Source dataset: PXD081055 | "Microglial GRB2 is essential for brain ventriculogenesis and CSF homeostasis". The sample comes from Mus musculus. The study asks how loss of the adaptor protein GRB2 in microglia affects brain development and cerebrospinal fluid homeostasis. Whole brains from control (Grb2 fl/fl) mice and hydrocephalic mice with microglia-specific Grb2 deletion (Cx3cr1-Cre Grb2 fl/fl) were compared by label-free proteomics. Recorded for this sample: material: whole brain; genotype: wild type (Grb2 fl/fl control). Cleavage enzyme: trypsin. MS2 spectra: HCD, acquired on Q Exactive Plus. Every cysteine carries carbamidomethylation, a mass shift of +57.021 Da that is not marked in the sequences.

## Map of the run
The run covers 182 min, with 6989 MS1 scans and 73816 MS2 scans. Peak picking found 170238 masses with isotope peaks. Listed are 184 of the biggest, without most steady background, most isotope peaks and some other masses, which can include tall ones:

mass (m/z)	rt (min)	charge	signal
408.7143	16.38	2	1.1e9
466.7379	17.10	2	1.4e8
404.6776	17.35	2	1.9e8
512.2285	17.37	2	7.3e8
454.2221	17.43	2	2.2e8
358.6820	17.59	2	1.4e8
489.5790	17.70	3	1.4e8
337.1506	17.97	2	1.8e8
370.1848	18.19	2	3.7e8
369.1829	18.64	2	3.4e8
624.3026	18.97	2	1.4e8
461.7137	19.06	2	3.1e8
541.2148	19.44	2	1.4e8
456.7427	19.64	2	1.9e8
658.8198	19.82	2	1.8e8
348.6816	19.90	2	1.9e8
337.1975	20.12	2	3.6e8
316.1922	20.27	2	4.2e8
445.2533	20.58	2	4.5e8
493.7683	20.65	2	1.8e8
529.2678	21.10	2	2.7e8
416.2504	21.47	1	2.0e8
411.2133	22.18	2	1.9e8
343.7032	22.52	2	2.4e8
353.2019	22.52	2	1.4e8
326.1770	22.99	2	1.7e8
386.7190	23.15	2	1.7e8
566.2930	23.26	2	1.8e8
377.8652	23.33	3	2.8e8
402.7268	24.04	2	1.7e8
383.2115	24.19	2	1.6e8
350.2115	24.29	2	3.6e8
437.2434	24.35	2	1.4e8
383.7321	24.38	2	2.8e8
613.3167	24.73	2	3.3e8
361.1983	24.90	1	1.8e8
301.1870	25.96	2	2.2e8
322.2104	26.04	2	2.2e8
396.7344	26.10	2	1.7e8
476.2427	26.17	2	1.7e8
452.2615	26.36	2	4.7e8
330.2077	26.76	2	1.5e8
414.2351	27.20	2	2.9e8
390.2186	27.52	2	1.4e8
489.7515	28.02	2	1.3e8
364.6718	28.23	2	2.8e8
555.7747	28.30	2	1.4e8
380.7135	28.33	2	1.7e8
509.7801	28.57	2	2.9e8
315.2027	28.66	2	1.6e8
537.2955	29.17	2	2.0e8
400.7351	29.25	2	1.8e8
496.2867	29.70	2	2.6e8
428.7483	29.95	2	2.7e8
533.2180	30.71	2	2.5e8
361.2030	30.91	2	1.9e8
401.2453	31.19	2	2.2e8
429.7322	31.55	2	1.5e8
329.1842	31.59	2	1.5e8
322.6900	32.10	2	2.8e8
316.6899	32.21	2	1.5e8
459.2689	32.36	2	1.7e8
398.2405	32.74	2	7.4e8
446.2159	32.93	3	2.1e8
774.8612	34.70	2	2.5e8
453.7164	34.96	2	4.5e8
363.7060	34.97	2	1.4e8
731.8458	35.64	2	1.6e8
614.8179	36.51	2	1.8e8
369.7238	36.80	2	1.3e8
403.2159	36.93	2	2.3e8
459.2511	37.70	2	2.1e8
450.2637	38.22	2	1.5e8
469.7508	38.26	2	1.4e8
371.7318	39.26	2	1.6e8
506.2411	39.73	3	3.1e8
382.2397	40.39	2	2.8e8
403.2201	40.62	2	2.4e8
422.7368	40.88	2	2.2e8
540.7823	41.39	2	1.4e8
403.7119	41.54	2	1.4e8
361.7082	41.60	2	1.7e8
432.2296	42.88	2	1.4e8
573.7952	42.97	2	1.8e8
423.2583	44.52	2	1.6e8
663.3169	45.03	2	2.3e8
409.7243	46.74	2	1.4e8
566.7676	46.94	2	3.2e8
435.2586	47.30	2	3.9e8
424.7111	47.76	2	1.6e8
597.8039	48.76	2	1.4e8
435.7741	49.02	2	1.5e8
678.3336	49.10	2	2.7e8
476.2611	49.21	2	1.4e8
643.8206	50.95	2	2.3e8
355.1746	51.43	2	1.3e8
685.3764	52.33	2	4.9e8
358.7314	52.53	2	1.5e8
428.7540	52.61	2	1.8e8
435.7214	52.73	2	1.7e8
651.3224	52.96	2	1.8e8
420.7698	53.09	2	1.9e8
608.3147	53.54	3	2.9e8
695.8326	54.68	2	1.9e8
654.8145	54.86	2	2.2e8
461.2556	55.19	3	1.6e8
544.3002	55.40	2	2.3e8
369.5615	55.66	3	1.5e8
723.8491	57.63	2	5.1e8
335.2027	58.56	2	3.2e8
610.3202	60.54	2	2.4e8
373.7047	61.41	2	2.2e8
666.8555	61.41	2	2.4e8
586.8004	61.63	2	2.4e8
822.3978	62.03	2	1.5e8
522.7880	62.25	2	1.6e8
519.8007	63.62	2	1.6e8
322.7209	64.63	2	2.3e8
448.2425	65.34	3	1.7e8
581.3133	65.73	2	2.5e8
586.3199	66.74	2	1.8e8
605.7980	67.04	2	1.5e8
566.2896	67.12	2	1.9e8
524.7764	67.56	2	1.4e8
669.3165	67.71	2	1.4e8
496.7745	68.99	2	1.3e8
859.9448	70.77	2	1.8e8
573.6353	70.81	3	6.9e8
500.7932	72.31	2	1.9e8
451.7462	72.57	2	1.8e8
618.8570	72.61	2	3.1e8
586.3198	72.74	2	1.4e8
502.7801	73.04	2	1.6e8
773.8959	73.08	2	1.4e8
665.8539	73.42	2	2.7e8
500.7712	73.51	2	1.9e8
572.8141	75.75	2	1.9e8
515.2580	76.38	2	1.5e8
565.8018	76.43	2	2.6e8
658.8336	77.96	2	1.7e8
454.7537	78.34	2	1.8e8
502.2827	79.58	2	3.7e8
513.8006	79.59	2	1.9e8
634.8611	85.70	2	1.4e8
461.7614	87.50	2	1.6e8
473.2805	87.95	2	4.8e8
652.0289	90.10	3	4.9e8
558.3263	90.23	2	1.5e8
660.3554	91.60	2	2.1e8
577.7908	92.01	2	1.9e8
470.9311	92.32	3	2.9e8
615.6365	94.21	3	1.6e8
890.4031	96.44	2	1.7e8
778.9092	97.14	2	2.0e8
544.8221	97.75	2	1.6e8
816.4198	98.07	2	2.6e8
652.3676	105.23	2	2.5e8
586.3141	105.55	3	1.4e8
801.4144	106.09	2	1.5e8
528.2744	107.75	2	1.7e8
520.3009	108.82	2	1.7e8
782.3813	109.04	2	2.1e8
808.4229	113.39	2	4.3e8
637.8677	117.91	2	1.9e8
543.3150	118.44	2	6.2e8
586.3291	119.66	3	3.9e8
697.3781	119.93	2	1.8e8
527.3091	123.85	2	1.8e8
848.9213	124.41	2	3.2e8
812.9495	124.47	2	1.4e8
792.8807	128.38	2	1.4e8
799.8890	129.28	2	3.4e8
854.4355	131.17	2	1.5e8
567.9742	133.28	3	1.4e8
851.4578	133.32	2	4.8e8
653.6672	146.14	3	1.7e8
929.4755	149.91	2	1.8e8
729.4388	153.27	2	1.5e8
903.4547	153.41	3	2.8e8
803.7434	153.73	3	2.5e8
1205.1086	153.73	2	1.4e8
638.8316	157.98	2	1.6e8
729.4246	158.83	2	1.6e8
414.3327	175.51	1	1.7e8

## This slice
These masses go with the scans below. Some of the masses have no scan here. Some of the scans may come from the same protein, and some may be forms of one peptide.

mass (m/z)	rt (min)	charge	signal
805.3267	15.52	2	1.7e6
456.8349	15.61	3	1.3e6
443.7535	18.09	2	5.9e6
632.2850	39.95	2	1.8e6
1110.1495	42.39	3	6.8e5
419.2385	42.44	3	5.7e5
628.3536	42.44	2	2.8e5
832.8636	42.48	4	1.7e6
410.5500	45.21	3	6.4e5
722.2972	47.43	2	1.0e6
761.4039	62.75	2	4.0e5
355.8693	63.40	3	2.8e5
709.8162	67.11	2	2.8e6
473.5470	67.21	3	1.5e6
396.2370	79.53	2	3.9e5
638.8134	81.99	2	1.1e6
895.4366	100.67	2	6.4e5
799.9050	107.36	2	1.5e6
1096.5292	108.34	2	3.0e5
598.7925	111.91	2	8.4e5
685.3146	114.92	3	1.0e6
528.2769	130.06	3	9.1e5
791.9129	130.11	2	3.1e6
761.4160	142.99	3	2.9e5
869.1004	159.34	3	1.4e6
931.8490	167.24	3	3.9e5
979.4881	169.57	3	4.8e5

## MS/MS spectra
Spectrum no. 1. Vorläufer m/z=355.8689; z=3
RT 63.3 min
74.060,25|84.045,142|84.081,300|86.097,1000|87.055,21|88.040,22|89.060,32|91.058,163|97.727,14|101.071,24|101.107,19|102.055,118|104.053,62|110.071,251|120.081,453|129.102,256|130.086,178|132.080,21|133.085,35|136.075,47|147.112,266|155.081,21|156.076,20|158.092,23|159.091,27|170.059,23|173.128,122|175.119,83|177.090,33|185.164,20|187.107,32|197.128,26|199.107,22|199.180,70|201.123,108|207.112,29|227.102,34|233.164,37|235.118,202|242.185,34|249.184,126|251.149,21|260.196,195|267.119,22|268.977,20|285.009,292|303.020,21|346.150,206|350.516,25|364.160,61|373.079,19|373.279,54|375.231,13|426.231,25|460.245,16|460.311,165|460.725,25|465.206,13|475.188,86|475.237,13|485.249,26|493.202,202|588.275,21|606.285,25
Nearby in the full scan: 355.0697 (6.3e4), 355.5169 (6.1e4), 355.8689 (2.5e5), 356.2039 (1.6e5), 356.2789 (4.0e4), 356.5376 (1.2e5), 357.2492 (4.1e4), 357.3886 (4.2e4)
Candidates, best first:
1. HPEELSLLK (0.99)
Annotated peaks: [(86.10, "Imm-L/I"), (84.08, "Imm-K-NH3"), (147.11, "y1"), (129.10, "y1-H2O"), (110.07, "Imm-H"), (346.15, "b3-H2O"), (493.20, "b4"), (235.12, "b2"), (260.20, "y2"), (130.09, "y1-NH3"), (460.31, "y4"), (84.05, "Imm-E-H2O"), (173.13, "int LS-CO"), (102.06, "Imm-E"), (201.12, "int LS"), (475.19, "b4-H2O"), (364.16, "b3"), (373.28, "y3"), (242.19, "y2-H2O"), (227.10, "int PE"), (606.29, "b5"), (74.06, "y1^2+"), (199.11, "int PE-CO"), (588.28, "b5-H2O"), (101.11, "Imm-K"), (460.25, "b8^2+"), (465.21, "a4")]

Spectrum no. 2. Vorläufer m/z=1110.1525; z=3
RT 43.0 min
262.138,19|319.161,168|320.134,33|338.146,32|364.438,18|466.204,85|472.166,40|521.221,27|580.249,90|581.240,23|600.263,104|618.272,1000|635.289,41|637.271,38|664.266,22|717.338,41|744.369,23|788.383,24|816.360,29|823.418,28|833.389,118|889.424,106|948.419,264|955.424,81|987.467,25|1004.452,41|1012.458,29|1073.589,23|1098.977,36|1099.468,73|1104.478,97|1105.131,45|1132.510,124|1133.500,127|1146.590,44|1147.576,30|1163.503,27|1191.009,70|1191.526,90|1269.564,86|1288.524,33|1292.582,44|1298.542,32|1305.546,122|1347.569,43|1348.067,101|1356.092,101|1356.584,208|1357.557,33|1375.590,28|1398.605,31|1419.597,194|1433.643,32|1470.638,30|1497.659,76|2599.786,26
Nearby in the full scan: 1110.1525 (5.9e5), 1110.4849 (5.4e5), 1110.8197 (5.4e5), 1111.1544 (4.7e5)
Candidates, best first:
1. HAEQNGPVDGQGDNPGSQAAEHGADTAVPSDGDK (0.99)
Annotated peaks: [(618.27, "y6"), (948.42, "b9"), (1356.58, "b28^2+ M+1"), (1419.60, "b14"), (319.16, "y3"), (1133.50, "b11"), (1132.51, "y12"), (1305.55, "b13"), (833.39, "b8"), (889.42, "y9"), (600.26, "y6-H2O"), (1348.07, "b28-NH3^2+ M+1"), (1356.09, "b28^2+"), (1104.48, "prec-NH3^3+"), (580.25, "b5"), (1269.56, "y13"), (466.20, "b4"), (955.42, "y20^2+"), (1191.01, "y25^2+"), (1347.57, "b28-NH3^2+"), (635.29, "y13^2+"), (1004.45, "y10"), (717.34, "y7"), (472.17, "int PSDGD"), (637.27, "b6"), (1098.98, "b22^2+"), (320.13, "b3-H2O"), (1288.52, "b13-NH3"), (338.15, "b3"), (1398.61, "y14"), (1012.46, "y21^2+"), (816.36, "b8-NH3"), (521.22, "y5"), (788.38, "y8"), (262.14, "y2")]

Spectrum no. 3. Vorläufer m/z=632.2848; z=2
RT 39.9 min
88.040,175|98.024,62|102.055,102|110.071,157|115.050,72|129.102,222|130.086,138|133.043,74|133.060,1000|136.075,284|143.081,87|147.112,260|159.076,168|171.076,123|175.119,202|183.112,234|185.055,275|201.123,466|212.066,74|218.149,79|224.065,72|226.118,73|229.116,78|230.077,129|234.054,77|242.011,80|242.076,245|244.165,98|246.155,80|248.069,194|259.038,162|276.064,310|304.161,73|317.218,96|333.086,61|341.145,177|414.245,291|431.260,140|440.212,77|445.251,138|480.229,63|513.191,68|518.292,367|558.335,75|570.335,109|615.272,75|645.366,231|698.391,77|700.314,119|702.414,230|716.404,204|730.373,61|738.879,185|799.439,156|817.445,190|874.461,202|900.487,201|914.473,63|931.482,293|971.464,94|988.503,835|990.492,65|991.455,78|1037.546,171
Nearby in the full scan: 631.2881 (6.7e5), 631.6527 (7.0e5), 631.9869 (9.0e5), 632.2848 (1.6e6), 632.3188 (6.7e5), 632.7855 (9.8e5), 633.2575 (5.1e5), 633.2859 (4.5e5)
Candidates, best first:
1. DCGGGDALSNGIK (0.99)
Annotated peaks: [(988.50, "y11"), (518.29, "y5"), (276.06, "b2"), (931.48, "y10"), (147.11, "y1"), (702.41, "y7"), (129.10, "y1-H2O"), (874.46, "y9"), (248.07, "a2"), (817.45, "y8"), (88.04, "a1"), (431.26, "y4"), (130.09, "y1-NH3"), (230.08, "int GGD"), (317.22, "y3"), (133.04, "Imm-C(cam)"), (333.09, "b3")]

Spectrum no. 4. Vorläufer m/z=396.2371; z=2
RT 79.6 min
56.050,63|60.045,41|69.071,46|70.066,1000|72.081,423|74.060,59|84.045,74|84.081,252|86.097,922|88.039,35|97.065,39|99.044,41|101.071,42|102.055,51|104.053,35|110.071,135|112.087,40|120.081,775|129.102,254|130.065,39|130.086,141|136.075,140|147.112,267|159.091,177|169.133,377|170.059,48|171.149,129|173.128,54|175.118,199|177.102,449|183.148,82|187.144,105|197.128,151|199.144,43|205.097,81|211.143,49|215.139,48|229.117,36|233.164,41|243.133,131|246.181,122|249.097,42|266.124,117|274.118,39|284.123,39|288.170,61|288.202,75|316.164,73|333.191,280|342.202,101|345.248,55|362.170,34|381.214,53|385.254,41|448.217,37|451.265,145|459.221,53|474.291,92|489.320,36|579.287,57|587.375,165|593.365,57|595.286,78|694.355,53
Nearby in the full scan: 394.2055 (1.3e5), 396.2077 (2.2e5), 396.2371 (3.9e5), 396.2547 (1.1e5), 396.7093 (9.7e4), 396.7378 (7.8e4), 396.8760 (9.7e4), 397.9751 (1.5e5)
Candidates, best first:
1. GFLEVVK (0.98)
Annotated peaks: [(86.10, "Imm-L/I"), (120.08, "Imm-F"), (177.10, "a2"), (72.08, "Imm-V"), (147.11, "y1"), (129.10, "y1-H2O"), (84.08, "Imm-K-NH3"), (587.38, "y5"), (130.09, "y1-NH3"), (246.18, "y2"), (342.20, "int LEV"), (474.29, "y4"), (205.10, "b2"), (84.05, "Imm-E-H2O"), (345.25, "y3"), (102.06, "Imm-E")]

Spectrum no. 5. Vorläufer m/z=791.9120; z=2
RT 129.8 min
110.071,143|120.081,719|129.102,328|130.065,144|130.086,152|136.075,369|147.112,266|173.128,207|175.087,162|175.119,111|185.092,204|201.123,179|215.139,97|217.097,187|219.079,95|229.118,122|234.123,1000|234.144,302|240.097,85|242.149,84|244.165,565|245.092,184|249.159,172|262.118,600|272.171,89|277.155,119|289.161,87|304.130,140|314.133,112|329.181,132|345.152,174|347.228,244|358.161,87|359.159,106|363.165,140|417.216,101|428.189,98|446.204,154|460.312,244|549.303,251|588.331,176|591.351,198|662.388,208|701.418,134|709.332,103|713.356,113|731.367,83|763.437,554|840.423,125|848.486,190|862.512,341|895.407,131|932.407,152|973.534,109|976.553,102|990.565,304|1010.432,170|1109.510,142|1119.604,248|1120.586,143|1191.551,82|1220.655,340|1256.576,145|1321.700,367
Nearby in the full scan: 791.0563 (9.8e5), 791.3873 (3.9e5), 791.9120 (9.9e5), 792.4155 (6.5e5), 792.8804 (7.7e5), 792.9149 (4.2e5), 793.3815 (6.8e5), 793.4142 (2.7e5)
Candidates, best first:
1. NFTTEQVTAMLLSK (0.99)
Annotated peaks: [(234.12, "a2"), (120.08, "Imm-F"), (262.12, "b2"), (763.44, "y7"), (1321.70, "y12"), (862.51, "y8"), (1220.66, "y11"), (129.10, "y1-H2O"), (990.57, "y9"), (234.14, "y2"), (147.11, "y1"), (1119.60, "y10"), (460.31, "y4"), (347.23, "y3"), (662.39, "y6"), (173.13, "int VT-CO"), (591.35, "y5"), (245.09, "b2-NH3"), (201.12, "int VT"), (345.15, "b3-H2O"), (446.20, "b4-H2O"), (130.09, "y1-NH3"), (363.17, "b3"), (304.13, "int TAM"), (329.18, "int QVT"), (973.53, "y9-NH3"), (417.22, "int TAML")]

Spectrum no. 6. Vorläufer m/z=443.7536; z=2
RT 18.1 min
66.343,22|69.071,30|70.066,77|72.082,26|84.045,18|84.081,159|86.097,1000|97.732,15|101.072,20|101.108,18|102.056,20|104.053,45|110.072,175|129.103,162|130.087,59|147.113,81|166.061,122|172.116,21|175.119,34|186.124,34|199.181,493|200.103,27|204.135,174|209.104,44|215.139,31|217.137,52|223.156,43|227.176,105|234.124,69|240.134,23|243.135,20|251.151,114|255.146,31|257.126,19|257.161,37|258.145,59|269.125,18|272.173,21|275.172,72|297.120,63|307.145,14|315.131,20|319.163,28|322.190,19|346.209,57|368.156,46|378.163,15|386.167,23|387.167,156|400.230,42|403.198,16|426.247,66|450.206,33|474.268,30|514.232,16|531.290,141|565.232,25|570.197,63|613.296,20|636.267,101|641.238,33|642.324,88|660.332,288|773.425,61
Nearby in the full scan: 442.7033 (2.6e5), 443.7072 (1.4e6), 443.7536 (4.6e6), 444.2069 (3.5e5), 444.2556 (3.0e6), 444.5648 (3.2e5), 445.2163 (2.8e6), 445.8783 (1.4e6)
Candidates, best first:
1. IIEGGAAQK (0.99)
Annotated peaks: [(86.10, "Imm-L/I"), (199.18, "a2"), (660.33, "y7"), (129.10, "y1-H2O"), (84.08, "Imm-K-NH3"), (531.29, "y6"), (227.18, "b2"), (642.32, "y7-H2O"), (147.11, "y1"), (275.17, "y2"), (258.15, "y2-NH3"), (130.09, "y1-NH3"), (346.21, "y3"), (257.16, "y2-H2O"), (215.14, "int IE-CO"), (474.27, "y5"), (200.10, "int AQ"), (101.07, "Imm-Q"), (102.06, "Imm-E"), (243.14, "int IE"), (315.13, "int EGGA"), (257.13, "int GGAA"), (101.11, "Imm-K"), (84.05, "Imm-E-H2O")]

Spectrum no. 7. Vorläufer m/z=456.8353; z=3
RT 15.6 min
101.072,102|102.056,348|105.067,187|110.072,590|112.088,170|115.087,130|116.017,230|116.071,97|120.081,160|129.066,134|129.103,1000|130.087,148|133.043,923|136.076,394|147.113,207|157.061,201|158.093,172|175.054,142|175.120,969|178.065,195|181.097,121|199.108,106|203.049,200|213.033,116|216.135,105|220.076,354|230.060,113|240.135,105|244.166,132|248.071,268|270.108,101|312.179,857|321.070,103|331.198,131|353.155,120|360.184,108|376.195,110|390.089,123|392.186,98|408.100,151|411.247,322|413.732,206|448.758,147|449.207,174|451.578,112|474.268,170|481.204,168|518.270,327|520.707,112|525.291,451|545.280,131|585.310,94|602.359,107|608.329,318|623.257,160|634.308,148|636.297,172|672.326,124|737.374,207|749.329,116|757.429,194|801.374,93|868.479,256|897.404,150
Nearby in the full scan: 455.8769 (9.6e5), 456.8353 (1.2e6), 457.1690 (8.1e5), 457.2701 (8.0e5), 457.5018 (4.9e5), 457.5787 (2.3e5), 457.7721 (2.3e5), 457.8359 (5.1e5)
Candidates, best first:
1. CSCCEM[Oxidation]NVHR (0.99)
Annotated peaks: [(175.12, "y1"), (133.04, "a1"), (312.18, "y2"), (110.07, "Imm-H"), (525.29, "y4"), (220.08, "a2"), (102.06, "Imm-E"), (411.25, "y3"), (608.33, "y5-CH4SO"), (248.07, "b2"), (737.37, "y6-CH4SO"), (449.21, "y7-CH4SO^2+"), (158.09, "y1-NH3"), (112.09, "Imm-R-NH3"), (481.20, "y7^2+"), (408.10, "b3"), (897.40, "y7-CH4SO"), (672.33, "y5"), (390.09, "b3-H2O"), (230.06, "b2-H2O"), (392.19, "y6-H2O^2+"), (801.37, "y6")]

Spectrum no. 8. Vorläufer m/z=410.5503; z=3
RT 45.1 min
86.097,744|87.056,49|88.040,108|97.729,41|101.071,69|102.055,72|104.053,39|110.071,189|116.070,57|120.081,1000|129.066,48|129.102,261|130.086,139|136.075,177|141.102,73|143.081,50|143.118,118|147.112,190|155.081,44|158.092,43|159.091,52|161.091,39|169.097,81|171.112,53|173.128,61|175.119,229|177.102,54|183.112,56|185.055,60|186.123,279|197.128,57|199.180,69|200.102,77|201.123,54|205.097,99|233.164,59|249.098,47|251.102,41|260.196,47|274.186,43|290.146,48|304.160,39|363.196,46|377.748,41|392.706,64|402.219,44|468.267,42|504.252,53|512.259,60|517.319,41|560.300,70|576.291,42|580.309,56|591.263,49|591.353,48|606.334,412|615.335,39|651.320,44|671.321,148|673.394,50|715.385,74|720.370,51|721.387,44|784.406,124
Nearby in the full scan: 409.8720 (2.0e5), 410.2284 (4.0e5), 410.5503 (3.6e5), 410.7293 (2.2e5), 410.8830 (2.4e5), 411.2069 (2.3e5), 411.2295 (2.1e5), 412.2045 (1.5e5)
Candidates, best first:
1. FGAAVLGNHTSR (0.90)
Annotated peaks: [(120.08, "Imm-F"), (86.10, "Imm-L/I"), (175.12, "y1"), (110.07, "Imm-H"), (671.32, "y6"), (784.41, "y7"), (143.12, "int AV-CO"), (205.10, "b2"), (200.10, "int GAA"), (101.07, "int GA-CO"), (392.71, "y7^2+"), (177.10, "a2"), (171.11, "int AV"), (143.08, "int AA"), (87.06, "Imm-N"), (129.07, "int GA"), (363.20, "y3"), (158.09, "y1-NH3")]

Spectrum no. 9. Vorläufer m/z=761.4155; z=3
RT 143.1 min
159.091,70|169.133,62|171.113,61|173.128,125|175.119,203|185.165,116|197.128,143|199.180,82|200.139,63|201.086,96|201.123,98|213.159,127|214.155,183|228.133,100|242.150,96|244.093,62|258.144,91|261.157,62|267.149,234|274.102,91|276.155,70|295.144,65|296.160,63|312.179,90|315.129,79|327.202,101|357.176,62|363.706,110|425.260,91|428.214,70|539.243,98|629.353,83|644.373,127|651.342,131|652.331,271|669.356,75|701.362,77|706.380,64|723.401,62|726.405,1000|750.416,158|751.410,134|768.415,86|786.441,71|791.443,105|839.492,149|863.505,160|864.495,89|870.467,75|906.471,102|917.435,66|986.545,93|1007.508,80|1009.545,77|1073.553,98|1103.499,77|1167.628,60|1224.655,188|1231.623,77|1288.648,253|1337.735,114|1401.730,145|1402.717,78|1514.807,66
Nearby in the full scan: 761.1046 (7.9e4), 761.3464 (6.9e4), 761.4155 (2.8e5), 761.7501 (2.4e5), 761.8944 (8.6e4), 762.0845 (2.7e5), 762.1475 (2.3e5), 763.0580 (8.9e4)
Candidates, best first:
1. QLAENLVIIGGTSM[Oxidation]LPGFLHR (0.99)
Annotated peaks: [(726.41, "y6"), (652.33, "b6-NH3"), (1288.65, "y12"), (175.12, "y1"), (1224.66, "y12-CH4SO"), (214.16, "a2"), (863.51, "b8-H2O"), (750.42, "b7-H2O"), (839.49, "y7"), (1401.73, "y13"), (651.34, "b6-H2O"), (213.16, "int LV"), (185.17, "int LV-CO"), (1337.74, "y13-CH4SO"), (363.71, "y6^2+"), (327.20, "int NLV"), (228.13, "int NL"), (1073.55, "y9"), (539.24, "b5-NH3"), (201.09, "int AE"), (242.15, "b2"), (425.26, "y3"), (312.18, "y2"), (768.42, "b7"), (629.35, "y5"), (315.13, "int AEN"), (1231.62, "y11"), (701.36, "y13^2+"), (669.36, "b6"), (428.21, "int LAEN"), (1514.81, "y14"), (200.14, "int NL-CO"), (296.16, "b3-NH3"), (357.18, "int ENL"), (244.09, "int EN"), (171.11, "int IG"), (1167.63, "y11-CH4SO")]

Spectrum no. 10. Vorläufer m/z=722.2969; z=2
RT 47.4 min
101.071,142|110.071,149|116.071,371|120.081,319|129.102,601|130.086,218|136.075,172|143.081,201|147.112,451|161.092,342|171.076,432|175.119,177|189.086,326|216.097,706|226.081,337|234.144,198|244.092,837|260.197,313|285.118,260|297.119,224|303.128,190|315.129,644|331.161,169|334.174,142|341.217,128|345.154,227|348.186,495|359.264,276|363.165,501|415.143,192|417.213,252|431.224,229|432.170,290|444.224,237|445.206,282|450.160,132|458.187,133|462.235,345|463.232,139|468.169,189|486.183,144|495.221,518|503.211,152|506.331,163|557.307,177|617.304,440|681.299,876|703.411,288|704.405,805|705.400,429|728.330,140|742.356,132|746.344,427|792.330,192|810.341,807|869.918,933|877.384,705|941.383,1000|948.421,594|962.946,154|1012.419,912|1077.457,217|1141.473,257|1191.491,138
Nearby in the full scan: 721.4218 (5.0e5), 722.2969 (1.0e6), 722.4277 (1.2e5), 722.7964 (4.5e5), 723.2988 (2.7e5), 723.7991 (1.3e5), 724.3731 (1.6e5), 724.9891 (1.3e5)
Candidates, best first:
1. STNEAMEWM[Oxidation]NSK (0.99)
Annotated peaks: [(941.38, "y7"), (1012.42, "y8"), (681.30, "y5"), (810.34, "y6"), (877.38, "y7-CH4SO"), (315.13, "int NEA"), (129.10, "y1-H2O"), (948.42, "y8-CH4SO"), (495.22, "y4"), (348.19, "y3"), (147.11, "y1"), (617.30, "y5-CH4SO"), (171.08, "b2-H2O"), (746.34, "y6-CH4SO"), (161.09, "a2"), (189.09, "b2"), (432.17, "b4"), (285.12, "b3-H2O"), (431.22, "y4-CH4SO"), (297.12, "int NEA-H2O"), (130.09, "y1-NH3"), (1077.46, "y9-CH4SO"), (234.14, "y2"), (415.14, "b4-NH3"), (792.33, "y6-H2O"), (303.13, "b3"), (331.16, "y3-NH3"), (503.21, "b5"), (486.18, "b5-NH3")]

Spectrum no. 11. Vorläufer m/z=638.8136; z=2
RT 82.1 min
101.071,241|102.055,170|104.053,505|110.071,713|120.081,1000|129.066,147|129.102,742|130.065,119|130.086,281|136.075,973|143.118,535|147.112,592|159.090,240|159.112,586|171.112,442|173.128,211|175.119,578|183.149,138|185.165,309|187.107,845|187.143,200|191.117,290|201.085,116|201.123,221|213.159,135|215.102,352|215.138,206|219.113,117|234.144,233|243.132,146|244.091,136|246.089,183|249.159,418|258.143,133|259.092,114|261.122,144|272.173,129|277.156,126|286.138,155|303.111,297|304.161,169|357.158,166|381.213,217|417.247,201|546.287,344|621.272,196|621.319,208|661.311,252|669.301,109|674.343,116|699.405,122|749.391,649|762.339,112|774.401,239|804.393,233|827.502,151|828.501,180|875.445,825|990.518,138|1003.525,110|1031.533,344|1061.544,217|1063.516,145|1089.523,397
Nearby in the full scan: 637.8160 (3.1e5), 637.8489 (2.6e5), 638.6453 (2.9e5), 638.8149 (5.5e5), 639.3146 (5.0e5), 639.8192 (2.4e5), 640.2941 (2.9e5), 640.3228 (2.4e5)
Candidates, best first:
1. MNGVTLDLEER (0.99)
Annotated peaks: [(875.45, "y7"), (175.12, "y1"), (104.05, "Imm-M"), (546.29, "y4"), (1031.53, "y9"), (303.11, "b3"), (661.31, "y5"), (774.40, "y6"), (246.09, "b2"), (102.06, "Imm-E"), (304.16, "y2")]

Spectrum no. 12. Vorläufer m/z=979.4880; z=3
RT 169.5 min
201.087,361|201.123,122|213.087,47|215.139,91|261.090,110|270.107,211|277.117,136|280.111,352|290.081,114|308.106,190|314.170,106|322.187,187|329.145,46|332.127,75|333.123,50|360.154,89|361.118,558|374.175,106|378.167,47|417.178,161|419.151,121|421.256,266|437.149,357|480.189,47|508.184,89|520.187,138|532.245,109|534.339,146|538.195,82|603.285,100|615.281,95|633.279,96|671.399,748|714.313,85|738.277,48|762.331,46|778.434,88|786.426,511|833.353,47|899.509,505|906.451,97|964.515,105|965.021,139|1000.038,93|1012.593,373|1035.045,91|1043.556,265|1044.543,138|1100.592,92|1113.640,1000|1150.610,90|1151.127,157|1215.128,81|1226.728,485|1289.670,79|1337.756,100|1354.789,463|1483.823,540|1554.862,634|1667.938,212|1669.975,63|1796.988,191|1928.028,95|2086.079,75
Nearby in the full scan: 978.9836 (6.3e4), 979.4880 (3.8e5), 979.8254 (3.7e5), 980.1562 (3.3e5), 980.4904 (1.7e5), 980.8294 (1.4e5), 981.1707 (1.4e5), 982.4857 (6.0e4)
Candidates, best first:
1. AECFETLSAMELAEQITLLDHIVFR (0.99)
Annotated peaks: [(1113.64, "y9"), (671.40, "y5"), (1554.86, "y13"), (361.12, "b3"), (1483.82, "y12"), (786.43, "y6"), (899.51, "y7"), (1226.73, "y10"), (1354.79, "y11"), (1012.59, "y8"), (201.09, "b2"), (437.15, "int ECF"), (280.11, "int CF-CO"), (421.26, "y3"), (1043.56, "y18^2+"), (1667.94, "y14"), (1796.99, "y15"), (308.11, "int CF"), (322.19, "y2"), (534.34, "y4"), (965.02, "y16^2+ M+1"), (277.12, "int FE"), (201.12, "int LS"), (290.08, "int EC"), (261.09, "int ME"), (314.17, "int ELA"), (374.18, "int MEL"), (964.52, "y16^2+"), (1337.76, "y11-NH3"), (1928.03, "y16"), (1000.04, "y17^2+"), (215.14, "int TL"), (1035.05, "y18-NH3^2+"), (1150.61, "y20^2+"), (508.18, "b4"), (360.15, "int FET-H2O"), (538.20, "int CFET"), (1215.13, "y21^2+"), (332.13, "int AME"), (333.12, "a3"), (738.28, "b6"), (480.19, "a4"), (833.35, "b7-H2O"), (378.17, "int FET"), (329.15, "int AEQ")]

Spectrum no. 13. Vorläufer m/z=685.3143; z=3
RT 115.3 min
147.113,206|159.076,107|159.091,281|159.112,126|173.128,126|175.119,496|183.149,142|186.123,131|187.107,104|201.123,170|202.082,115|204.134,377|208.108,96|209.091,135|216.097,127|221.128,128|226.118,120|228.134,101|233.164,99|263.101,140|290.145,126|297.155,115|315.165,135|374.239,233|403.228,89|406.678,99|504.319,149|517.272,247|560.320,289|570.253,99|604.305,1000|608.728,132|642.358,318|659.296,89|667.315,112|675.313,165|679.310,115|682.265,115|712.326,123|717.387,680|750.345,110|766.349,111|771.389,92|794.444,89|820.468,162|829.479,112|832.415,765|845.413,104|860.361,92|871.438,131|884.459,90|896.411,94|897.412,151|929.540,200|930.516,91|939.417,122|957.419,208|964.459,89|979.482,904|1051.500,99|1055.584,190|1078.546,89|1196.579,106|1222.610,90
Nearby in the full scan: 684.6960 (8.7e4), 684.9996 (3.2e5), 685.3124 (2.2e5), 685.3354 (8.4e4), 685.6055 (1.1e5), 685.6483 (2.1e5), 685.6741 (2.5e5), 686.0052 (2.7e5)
Candidates, best first:
1. QPTFCSHCTDFIWGIGK (0.99)
Annotated peaks: [(204.13, "y2"), (560.32, "y5"), (159.09, "Imm-W"), (374.24, "y4"), (147.11, "y1"), (820.47, "y7"), (209.09, "b2-NH3"), (608.73, "b10-H2O^2+"), (186.12, "y2-H2O"), (159.11, "y3^2+"), (226.12, "b2"), (679.31, "prec-H2O^3+"), (682.27, "b11-H2O^2+"), (667.32, "y11^2+"), (1196.58, "y10"), (187.11, "y2-NH3"), (228.13, "int GIG"), (208.11, "b2-H2O"), (860.36, "b14-H2O^2+")]

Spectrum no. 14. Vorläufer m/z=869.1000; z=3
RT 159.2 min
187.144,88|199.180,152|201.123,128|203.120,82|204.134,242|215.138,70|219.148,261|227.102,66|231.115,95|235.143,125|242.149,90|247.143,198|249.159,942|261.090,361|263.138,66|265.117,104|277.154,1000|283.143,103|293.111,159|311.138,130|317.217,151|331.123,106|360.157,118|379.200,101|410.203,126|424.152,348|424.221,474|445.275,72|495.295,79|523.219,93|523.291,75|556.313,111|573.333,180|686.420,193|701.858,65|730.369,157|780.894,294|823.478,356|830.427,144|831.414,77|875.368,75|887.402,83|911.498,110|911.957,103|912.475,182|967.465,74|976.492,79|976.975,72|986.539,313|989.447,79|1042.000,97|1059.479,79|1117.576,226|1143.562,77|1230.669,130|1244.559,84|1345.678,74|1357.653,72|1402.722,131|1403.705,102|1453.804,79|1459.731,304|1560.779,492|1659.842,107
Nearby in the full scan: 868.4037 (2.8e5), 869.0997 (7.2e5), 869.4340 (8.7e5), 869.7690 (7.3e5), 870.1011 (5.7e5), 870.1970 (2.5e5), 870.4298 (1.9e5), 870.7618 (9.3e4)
Candidates, best first:
1. LYFVMEYVTGGDLMYHIQQLGK (0.99)
Annotated peaks: [(277.15, "b2"), (249.16, "a2"), (1560.78, "y14"), (424.22, "b3"), (261.09, "int ME"), (823.48, "y7"), (424.15, "int MEY"), (986.54, "y8"), (1459.73, "y13"), (780.89, "y14^2+"), (219.15, "int FV-CO"), (204.13, "y2"), (1117.58, "y9"), (247.14, "int FV"), (686.42, "y6"), (573.33, "y5"), (293.11, "int EY"), (730.37, "y13^2+"), (317.22, "y3"), (830.43, "y15^2+"), (1402.72, "y12"), (311.14, "int YF"), (1230.67, "y10"), (201.12, "int VT"), (410.20, "int YFV"), (235.14, "int YV-CO"), (360.16, "int VME"), (556.31, "y5-NH3"), (1659.84, "y15"), (331.12, "int TGGD"), (265.12, "int EY-CO"), (911.96, "y16^2+"), (283.14, "int YF-CO"), (1042.00, "y18^2+"), (231.12, "int VM"), (523.22, "int VMEY"), (242.15, "int IQ"), (203.12, "int VM-CO"), (495.30, "a4"), (523.29, "b4"), (1345.68, "y11"), (445.28, "y4"), (263.14, "int YV"), (701.86, "y12^2+")]

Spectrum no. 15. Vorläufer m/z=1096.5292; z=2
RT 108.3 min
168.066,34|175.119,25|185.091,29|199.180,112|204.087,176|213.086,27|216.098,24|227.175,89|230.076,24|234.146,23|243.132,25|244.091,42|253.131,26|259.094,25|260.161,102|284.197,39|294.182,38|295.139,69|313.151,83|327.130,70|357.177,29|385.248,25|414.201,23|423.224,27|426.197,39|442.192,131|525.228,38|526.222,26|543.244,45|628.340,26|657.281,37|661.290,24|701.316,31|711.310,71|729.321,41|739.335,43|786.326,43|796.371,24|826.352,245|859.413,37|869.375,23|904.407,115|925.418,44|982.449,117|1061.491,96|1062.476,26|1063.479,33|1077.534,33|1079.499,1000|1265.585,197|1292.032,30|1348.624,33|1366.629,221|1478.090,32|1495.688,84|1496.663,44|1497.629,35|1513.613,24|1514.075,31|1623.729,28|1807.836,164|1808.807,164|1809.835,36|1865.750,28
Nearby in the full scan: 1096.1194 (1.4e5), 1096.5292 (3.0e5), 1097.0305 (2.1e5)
Candidates, best first:
1. LLGTPSQETWPGVSSNDEFK (0.99)
Annotated peaks: [(1079.50, "y10"), (826.35, "y7"), (1366.63, "y12"), (1265.59, "y11"), (1807.84, "y16"), (442.19, "int PSQE"), (982.45, "y9"), (904.41, "y16^2+"), (199.18, "a2"), (1061.49, "y10-H2O"), (227.18, "b2"), (1495.69, "y13"), (313.15, "int PSQ"), (295.14, "int PSQ-H2O"), (543.24, "int PSQET"), (925.42, "y8"), (739.34, "y6"), (729.32, "int PSQETW"), (284.20, "b3"), (294.18, "y2"), (1348.62, "y12-H2O"), (1063.48, "y10-NH3 M+1"), (185.09, "int PS"), (1623.73, "y14"), (423.22, "y3"), (1062.48, "y10-NH3"), (385.25, "b4"), (230.08, "int ND"), (216.10, "int SQ"), (414.20, "int TPSQ")]

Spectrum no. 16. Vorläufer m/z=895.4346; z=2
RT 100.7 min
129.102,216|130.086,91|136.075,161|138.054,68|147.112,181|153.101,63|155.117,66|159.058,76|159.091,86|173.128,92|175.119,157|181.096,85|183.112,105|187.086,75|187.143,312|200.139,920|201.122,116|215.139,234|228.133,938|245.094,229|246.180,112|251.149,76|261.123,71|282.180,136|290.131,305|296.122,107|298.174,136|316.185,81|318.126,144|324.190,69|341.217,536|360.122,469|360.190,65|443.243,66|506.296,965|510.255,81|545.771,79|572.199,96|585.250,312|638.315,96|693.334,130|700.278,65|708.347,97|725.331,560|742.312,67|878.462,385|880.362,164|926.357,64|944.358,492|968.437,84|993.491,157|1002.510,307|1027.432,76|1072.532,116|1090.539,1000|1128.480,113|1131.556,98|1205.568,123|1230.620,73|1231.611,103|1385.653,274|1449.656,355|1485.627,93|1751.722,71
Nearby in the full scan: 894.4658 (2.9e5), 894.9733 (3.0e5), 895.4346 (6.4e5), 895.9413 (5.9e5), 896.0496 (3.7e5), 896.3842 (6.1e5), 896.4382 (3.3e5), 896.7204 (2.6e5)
Candidates, best first:
1. NLIPM[Oxidation]DPN[Deamidated]GLSDPYVK (0.99)
Annotated peaks: [(1090.54, "y10"), (506.30, "y4"), (228.13, "b2"), (200.14, "a2"), (725.33, "y13^2+"), (341.22, "b3"), (360.12, "int PM[Oxidation]D"), (878.46, "y8"), (1449.66, "y13"), (585.25, "int PN[Deamidated]GLSD"), (1385.65, "y13-CH4SO"), (245.09, "int PM[Oxidation]"), (129.10, "y1-H2O"), (147.11, "y1"), (136.08, "Imm-Y"), (993.49, "y9"), (693.33, "y13-CH4SO^2+"), (1205.57, "y11"), (1072.53, "y10-H2O"), (201.12, "int LS"), (246.18, "y2"), (183.11, "int LS-H2O"), (708.35, "y6"), (572.20, "int PM[Oxidation]DPN[Deamidated]"), (173.13, "int LS-CO"), (130.09, "y1-NH3"), (545.77, "y10^2+"), (261.12, "int PY"), (324.19, "b3-NH3"), (360.19, "int PYV")]

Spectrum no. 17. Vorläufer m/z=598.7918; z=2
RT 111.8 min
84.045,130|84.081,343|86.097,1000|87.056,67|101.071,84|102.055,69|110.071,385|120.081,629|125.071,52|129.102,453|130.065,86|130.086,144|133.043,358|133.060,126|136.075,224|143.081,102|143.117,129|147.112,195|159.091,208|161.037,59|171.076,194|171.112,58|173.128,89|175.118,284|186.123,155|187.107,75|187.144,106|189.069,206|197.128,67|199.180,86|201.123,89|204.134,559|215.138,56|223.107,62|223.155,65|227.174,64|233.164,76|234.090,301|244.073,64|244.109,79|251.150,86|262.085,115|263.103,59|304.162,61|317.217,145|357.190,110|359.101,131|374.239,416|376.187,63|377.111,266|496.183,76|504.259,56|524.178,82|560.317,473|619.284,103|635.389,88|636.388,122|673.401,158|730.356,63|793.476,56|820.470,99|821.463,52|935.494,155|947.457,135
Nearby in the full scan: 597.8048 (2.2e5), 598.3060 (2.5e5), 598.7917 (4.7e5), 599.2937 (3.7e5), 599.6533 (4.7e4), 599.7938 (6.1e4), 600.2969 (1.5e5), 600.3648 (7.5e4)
Relative to scan 13, this peptide measures about 857.35 Da lighter. Shared peaks include scan 13's y1, y2, y4, y5 and y7.
Candidates, best first:
1. CTDFIWGIGK (0.99)
Annotated peaks: [(86.10, "Imm-L/I"), (120.08, "Imm-F"), (204.13, "y2"), (560.32, "y5"), (129.10, "y1-H2O"), (374.24, "y4"), (133.04, "a1"), (84.08, "Imm-K-NH3"), (234.09, "a2"), (377.11, "b3"), (159.09, "Imm-W"), (147.11, "y1"), (673.40, "y6"), (935.49, "y8"), (186.12, "y2-H2O"), (317.22, "y3"), (130.09, "y1-NH3"), (359.10, "b3-H2O"), (143.12, "int GI-CO"), (262.09, "b2"), (357.19, "int IWG"), (820.47, "y7"), (524.18, "b4"), (244.11, "int WG"), (496.18, "a4"), (187.11, "y2-NH3"), (244.07, "b2-H2O"), (376.19, "int DFI"), (263.10, "int DF"), (171.11, "int GI"), (504.26, "int FIWG")]

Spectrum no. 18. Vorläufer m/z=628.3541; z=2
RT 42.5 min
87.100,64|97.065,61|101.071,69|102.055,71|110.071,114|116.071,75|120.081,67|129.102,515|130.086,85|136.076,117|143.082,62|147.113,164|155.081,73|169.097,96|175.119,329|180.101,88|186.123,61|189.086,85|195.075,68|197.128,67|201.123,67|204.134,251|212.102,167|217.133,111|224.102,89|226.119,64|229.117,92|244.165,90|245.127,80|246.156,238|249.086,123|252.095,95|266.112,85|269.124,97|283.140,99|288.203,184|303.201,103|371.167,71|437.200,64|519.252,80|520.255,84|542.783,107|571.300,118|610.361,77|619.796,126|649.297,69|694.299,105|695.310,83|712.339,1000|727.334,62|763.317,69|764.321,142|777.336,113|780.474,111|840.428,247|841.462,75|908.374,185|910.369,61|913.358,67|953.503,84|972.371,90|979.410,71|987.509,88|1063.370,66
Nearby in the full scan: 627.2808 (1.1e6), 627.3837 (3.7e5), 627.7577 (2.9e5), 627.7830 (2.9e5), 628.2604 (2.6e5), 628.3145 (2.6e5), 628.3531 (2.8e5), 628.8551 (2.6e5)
Candidates, best first:
1. STSTVHNIIVGK (0.99)
Annotated peaks: [(129.10, "y1-H2O"), (204.13, "y2"), (147.11, "y1"), (110.07, "Imm-H"), (780.47, "y7"), (303.20, "y3"), (189.09, "b2"), (130.09, "y1-NH3"), (953.50, "b9"), (727.33, "b7"), (186.12, "y2-H2O")]

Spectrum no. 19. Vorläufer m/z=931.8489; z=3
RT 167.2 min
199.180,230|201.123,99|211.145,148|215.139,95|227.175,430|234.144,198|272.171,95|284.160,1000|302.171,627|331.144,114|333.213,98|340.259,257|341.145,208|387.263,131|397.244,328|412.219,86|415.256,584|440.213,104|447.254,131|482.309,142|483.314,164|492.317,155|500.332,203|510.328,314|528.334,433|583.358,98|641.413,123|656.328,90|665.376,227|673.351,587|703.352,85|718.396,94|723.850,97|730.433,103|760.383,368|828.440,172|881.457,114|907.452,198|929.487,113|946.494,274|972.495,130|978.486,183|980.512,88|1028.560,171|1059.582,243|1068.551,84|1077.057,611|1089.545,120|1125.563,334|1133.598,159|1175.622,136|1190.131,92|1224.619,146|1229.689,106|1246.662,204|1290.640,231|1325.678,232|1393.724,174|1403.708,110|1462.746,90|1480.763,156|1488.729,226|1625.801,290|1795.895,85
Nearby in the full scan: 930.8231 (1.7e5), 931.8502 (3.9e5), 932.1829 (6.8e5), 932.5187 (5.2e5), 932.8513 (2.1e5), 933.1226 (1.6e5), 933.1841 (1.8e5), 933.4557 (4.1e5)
Candidates, best first:
1. STLLLIPLFGIHYTVFAFSPENVSK (0.99)
Annotated peaks: [(284.16, "b3-H2O"), (302.17, "b3"), (1077.06, "y19^2+"), (673.35, "y6"), (415.26, "b4"), (528.33, "b5"), (227.18, "int LL"), (760.38, "y7"), (1125.56, "y10"), (397.24, "b4-H2O"), (510.33, "b5-H2O"), (1625.80, "y14"), (340.26, "int LLL"), (1325.68, "y12"), (199.18, "int LL-CO"), (665.38, "int PLFGIH"), (1488.73, "y13"), (341.15, "int PEN"), (1246.66, "y22^2+"), (234.14, "y2"), (907.45, "y8"), (978.49, "y9"), (1133.60, "y20^2+"), (211.15, "int IP"), (1224.62, "y11"), (387.26, "a4"), (447.25, "y4"), (641.41, "b6"), (440.21, "int PENV"), (201.12, "int TV"), (333.21, "y3"), (215.14, "int TL"), (1190.13, "y21^2+"), (656.33, "y6-NH3"), (1795.90, "y16"), (1068.55, "y19-NH3^2+")]

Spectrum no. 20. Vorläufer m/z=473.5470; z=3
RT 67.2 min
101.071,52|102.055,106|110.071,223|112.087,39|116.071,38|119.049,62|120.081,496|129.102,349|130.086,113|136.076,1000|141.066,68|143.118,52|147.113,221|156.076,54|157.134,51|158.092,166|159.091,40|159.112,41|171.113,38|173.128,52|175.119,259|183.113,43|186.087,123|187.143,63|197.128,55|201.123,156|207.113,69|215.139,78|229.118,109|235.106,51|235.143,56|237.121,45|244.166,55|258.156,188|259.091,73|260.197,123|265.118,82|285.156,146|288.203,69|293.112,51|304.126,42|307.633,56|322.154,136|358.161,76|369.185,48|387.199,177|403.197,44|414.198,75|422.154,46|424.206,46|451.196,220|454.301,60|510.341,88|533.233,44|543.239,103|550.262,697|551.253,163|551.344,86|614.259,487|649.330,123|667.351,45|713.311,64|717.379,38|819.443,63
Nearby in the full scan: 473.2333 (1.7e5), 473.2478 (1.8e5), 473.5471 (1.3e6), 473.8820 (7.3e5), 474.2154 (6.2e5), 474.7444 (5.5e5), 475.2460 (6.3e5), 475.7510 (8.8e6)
Candidates, best first:
1. NAVEEYVYEM[Oxidation]R (0.99)
Annotated peaks: [(136.08, "Imm-Y"), (550.26, "y4-CH4SO"), (614.26, "y4"), (175.12, "y1"), (451.20, "y3"), (258.16, "y2-CH4SO"), (387.20, "y3-CH4SO"), (158.09, "a2"), (285.16, "b3"), (322.15, "y2"), (649.33, "y5-CH4SO"), (186.09, "b2"), (102.06, "Imm-E"), (543.24, "b5"), (358.16, "int VEE"), (414.20, "b4"), (307.63, "y4^2+"), (422.15, "int EEY"), (112.09, "Imm-R-NH3")]

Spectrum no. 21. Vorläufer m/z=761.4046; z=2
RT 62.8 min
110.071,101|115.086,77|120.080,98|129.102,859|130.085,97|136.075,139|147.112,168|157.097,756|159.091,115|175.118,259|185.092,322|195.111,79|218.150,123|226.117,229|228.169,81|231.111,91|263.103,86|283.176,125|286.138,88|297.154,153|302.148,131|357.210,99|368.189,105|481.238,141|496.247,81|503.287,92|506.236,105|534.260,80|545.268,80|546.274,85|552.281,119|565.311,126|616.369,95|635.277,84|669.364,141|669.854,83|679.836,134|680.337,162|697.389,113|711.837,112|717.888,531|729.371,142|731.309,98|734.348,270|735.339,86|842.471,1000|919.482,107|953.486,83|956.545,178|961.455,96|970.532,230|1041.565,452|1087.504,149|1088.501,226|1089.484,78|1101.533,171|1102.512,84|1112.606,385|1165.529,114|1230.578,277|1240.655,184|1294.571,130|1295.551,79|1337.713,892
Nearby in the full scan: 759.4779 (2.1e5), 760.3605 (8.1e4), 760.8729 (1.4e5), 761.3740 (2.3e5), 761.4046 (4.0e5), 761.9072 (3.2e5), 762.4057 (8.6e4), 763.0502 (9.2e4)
Candidates, best first:
1. SPPQAAQPELSLQR (0.99)
Annotated peaks: [(842.47, "y7"), (1337.71, "y12"), (157.10, "a2"), (717.89, "y13^2+"), (1041.57, "y9"), (1112.61, "y10"), (185.09, "b2"), (175.12, "y1"), (970.53, "y8"), (226.12, "int PQ"), (1240.66, "y11"), (680.34, "b7"), (297.15, "int PQA"), (481.24, "b5"), (669.36, "y12^2+"), (552.28, "b6"), (368.19, "int PQAA"), (616.37, "y5"), (503.29, "y4"), (953.49, "y8-NH3"), (496.25, "int PQAAQ"), (534.26, "b6-H2O"), (195.11, "int PP")]
Further peaks fit a co-eluting peptide: VKEGM[Oxidation]NIVEAMER, charge 2, m/z 761.37; its peaks: b2 228.17, b3 357.21, y4 506.24, y5 635.28, y6 734.35, y10 1165.53, y11 1294.57

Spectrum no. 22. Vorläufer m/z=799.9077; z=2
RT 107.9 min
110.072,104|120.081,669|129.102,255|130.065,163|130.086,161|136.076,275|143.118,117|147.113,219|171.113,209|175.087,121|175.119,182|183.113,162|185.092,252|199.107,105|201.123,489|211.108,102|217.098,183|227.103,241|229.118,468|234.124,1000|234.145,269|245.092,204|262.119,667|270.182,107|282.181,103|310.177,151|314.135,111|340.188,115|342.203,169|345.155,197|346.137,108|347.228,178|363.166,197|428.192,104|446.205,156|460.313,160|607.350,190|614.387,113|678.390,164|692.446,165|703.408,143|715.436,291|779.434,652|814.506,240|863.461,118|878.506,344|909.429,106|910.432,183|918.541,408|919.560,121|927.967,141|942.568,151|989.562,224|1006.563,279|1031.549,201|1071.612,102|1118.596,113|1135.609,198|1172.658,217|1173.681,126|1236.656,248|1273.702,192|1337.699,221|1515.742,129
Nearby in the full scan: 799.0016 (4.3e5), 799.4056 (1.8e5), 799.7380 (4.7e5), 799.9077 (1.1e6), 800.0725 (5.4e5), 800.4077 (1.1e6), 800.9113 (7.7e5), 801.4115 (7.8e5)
Relative to scan 5, this peptide measures about 15.99 Da heavier. The peaks in common include scan 5's b2, b3, y1, y2, y3 and y4. Moved by the same mass: scan 5's y5 to 607.35, y6 to 678.39, y7 to 779.43, y8 to 878.51, y9 to 1006.56.
Candidates, best first:
1. NFTTEQVTAM[Oxidation]LLSK (0.99)
Annotated peaks: [(234.12, "a2"), (120.08, "Imm-F"), (262.12, "b2"), (779.43, "y7"), (201.12, "int VT"), (878.51, "y8"), (715.44, "y7-CH4SO"), (1006.56, "y9"), (234.15, "y2"), (129.10, "y1-H2O"), (1236.66, "y11"), (814.51, "y8-CH4SO"), (1337.70, "y12"), (147.11, "y1"), (1172.66, "y11-CH4SO"), (245.09, "b2-NH3"), (1135.61, "y10"), (345.16, "b3-H2O"), (363.17, "b3"), (1273.70, "y12-CH4SO"), (607.35, "y5"), (347.23, "y3"), (678.39, "y6"), (183.11, "int VT-H2O"), (130.09, "y1-NH3"), (460.31, "y4"), (446.21, "b4-H2O"), (942.57, "y9-CH4SO"), (614.39, "y6-CH4SO"), (346.14, "b3-NH3"), (1071.61, "y10-CH4SO")]

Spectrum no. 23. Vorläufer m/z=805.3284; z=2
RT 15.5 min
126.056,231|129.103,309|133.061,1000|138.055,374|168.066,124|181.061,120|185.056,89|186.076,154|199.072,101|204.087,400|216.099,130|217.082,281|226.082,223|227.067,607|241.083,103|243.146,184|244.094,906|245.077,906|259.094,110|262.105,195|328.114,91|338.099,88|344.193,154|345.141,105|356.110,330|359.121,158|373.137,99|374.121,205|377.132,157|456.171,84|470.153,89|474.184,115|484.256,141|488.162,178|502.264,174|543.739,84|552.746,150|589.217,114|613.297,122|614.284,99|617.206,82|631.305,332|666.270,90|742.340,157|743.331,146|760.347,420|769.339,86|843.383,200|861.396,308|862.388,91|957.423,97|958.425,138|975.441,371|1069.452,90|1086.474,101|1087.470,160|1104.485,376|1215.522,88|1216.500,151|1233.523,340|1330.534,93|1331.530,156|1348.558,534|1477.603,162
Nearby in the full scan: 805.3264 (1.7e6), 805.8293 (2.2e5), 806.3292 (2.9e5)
Candidates, best first:
1. KNTGTEETNEEDEN (0.99)
Annotated peaks: [(133.06, "y1"), (244.09, "y2-H2O"), (245.08, "y2-NH3"), (1348.56, "b12"), (760.35, "b7"), (1104.49, "b10"), (975.44, "b9"), (1233.52, "b11"), (631.31, "b6"), (356.11, "int EED-H2O"), (861.40, "b8"), (374.12, "int EED"), (843.38, "b8-H2O"), (262.11, "y2"), (243.15, "b2"), (488.16, "y4-H2O"), (502.26, "b5"), (1477.60, "b13"), (359.12, "y3-H2O"), (377.13, "y3"), (742.34, "b7-H2O"), (1331.53, "b12-NH3"), (344.19, "b3"), (1216.50, "b11-NH3"), (552.75, "b10^2+"), (484.26, "b5-H2O"), (216.10, "int NT"), (613.30, "b6-H2O"), (474.18, "int EETN"), (259.09, "int EE"), (345.14, "int ETN"), (241.08, "int EE-H2O"), (1086.47, "b10-H2O"), (614.28, "b6-NH3"), (373.14, "int NEE"), (957.42, "b9-H2O"), (1330.53, "b12-H2O"), (666.27, "b12-NH3^2+"), (1215.52, "b11-H2O"), (543.74, "b10-H2O^2+"), (617.21, "y5-H2O")]

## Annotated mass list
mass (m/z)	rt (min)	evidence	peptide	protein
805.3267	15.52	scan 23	KNTGTEETNEEDEN	Gucy1b1
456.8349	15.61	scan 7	CSCCEM[Oxidation]NVHR	Prkcg
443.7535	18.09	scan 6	IIEGGAAQK	Dlg3
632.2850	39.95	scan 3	DCGGGDALSNGIK	Osbpl1a
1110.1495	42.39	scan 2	HAEQNGPVDGQGDNPGSQAAEHGADTAVPSDGDK	Hspa4
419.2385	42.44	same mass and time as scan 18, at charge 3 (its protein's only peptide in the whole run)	STSTVHNIIVGK	Osbp2 (rests on one peptide)
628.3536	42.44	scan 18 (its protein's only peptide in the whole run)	STSTVHNIIVGK	Osbp2 (rests on one peptide)
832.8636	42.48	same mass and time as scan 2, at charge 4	HAEQNGPVDGQGDNPGSQAAEHGADTAVPSDGDK	Hspa4
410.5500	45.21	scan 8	FGAAVLGNHTSR	Fkbp15
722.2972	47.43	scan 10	STNEAMEWM[Oxidation]NSK	Hspa4
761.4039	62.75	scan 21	SPPQAAQPELSLQR	Ptprn
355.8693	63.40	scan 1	HPEELSLLK	Fermt2
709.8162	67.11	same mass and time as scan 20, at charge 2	NAVEEYVYEM[Oxidation]R	Hspa4
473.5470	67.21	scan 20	NAVEEYVYEM[Oxidation]R	Hspa4
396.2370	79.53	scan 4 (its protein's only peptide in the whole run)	GFLEVVK	Mib2 (rests on one peptide)
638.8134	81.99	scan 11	MNGVTLDLEER	Cntnap2
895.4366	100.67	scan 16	NLIPM[Oxidation]DPN[Deamidated]GLSDPYVK	Prkcg (or a close relative)
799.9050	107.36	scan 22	NFTTEQVTAM[Oxidation]LLSK	Hspa4
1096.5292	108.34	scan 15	LLGTPSQETWPGVSSNDEFK	Cdk17
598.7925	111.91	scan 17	CTDFIWGIGK	Prkcg
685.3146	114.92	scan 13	QPTFCSHCTDFIWGIGK	Prkcg
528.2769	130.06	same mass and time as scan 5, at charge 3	NFTTEQVTAMLLSK	Hspa4
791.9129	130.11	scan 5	NFTTEQVTAMLLSK	Hspa4
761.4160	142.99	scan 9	QLAENLVIIGGTSM[Oxidation]LPGFLHR	Actr10
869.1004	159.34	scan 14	LYFVMEYVTGGDLMYHIQQLGK	Prkcg
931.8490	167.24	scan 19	STLLLIPLFGIHYTVFAFSPENVSK	Adcyap1r1
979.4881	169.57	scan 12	AECFETLSAMELAEQITLLDHIVFR	Rasgrf2

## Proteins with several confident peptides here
- Scans 2, 5, 10, 20 and 22: 4 peptides of Heat shock 70 kDa protein 4 (Hspa4, Q61316). These scans cover residues 111-124, 620-630, 738-749 and 800-833 of its 841 residues.
- Scans 7, 13, 14, 16 and 17: 5 peptides of Protein kinase C gamma type (Prkcg, P63318). These scans cover residues 45-61, 131-140, 182-197 and 430-451 of its 697 residues. 1 of the peptides could also come from a close relative.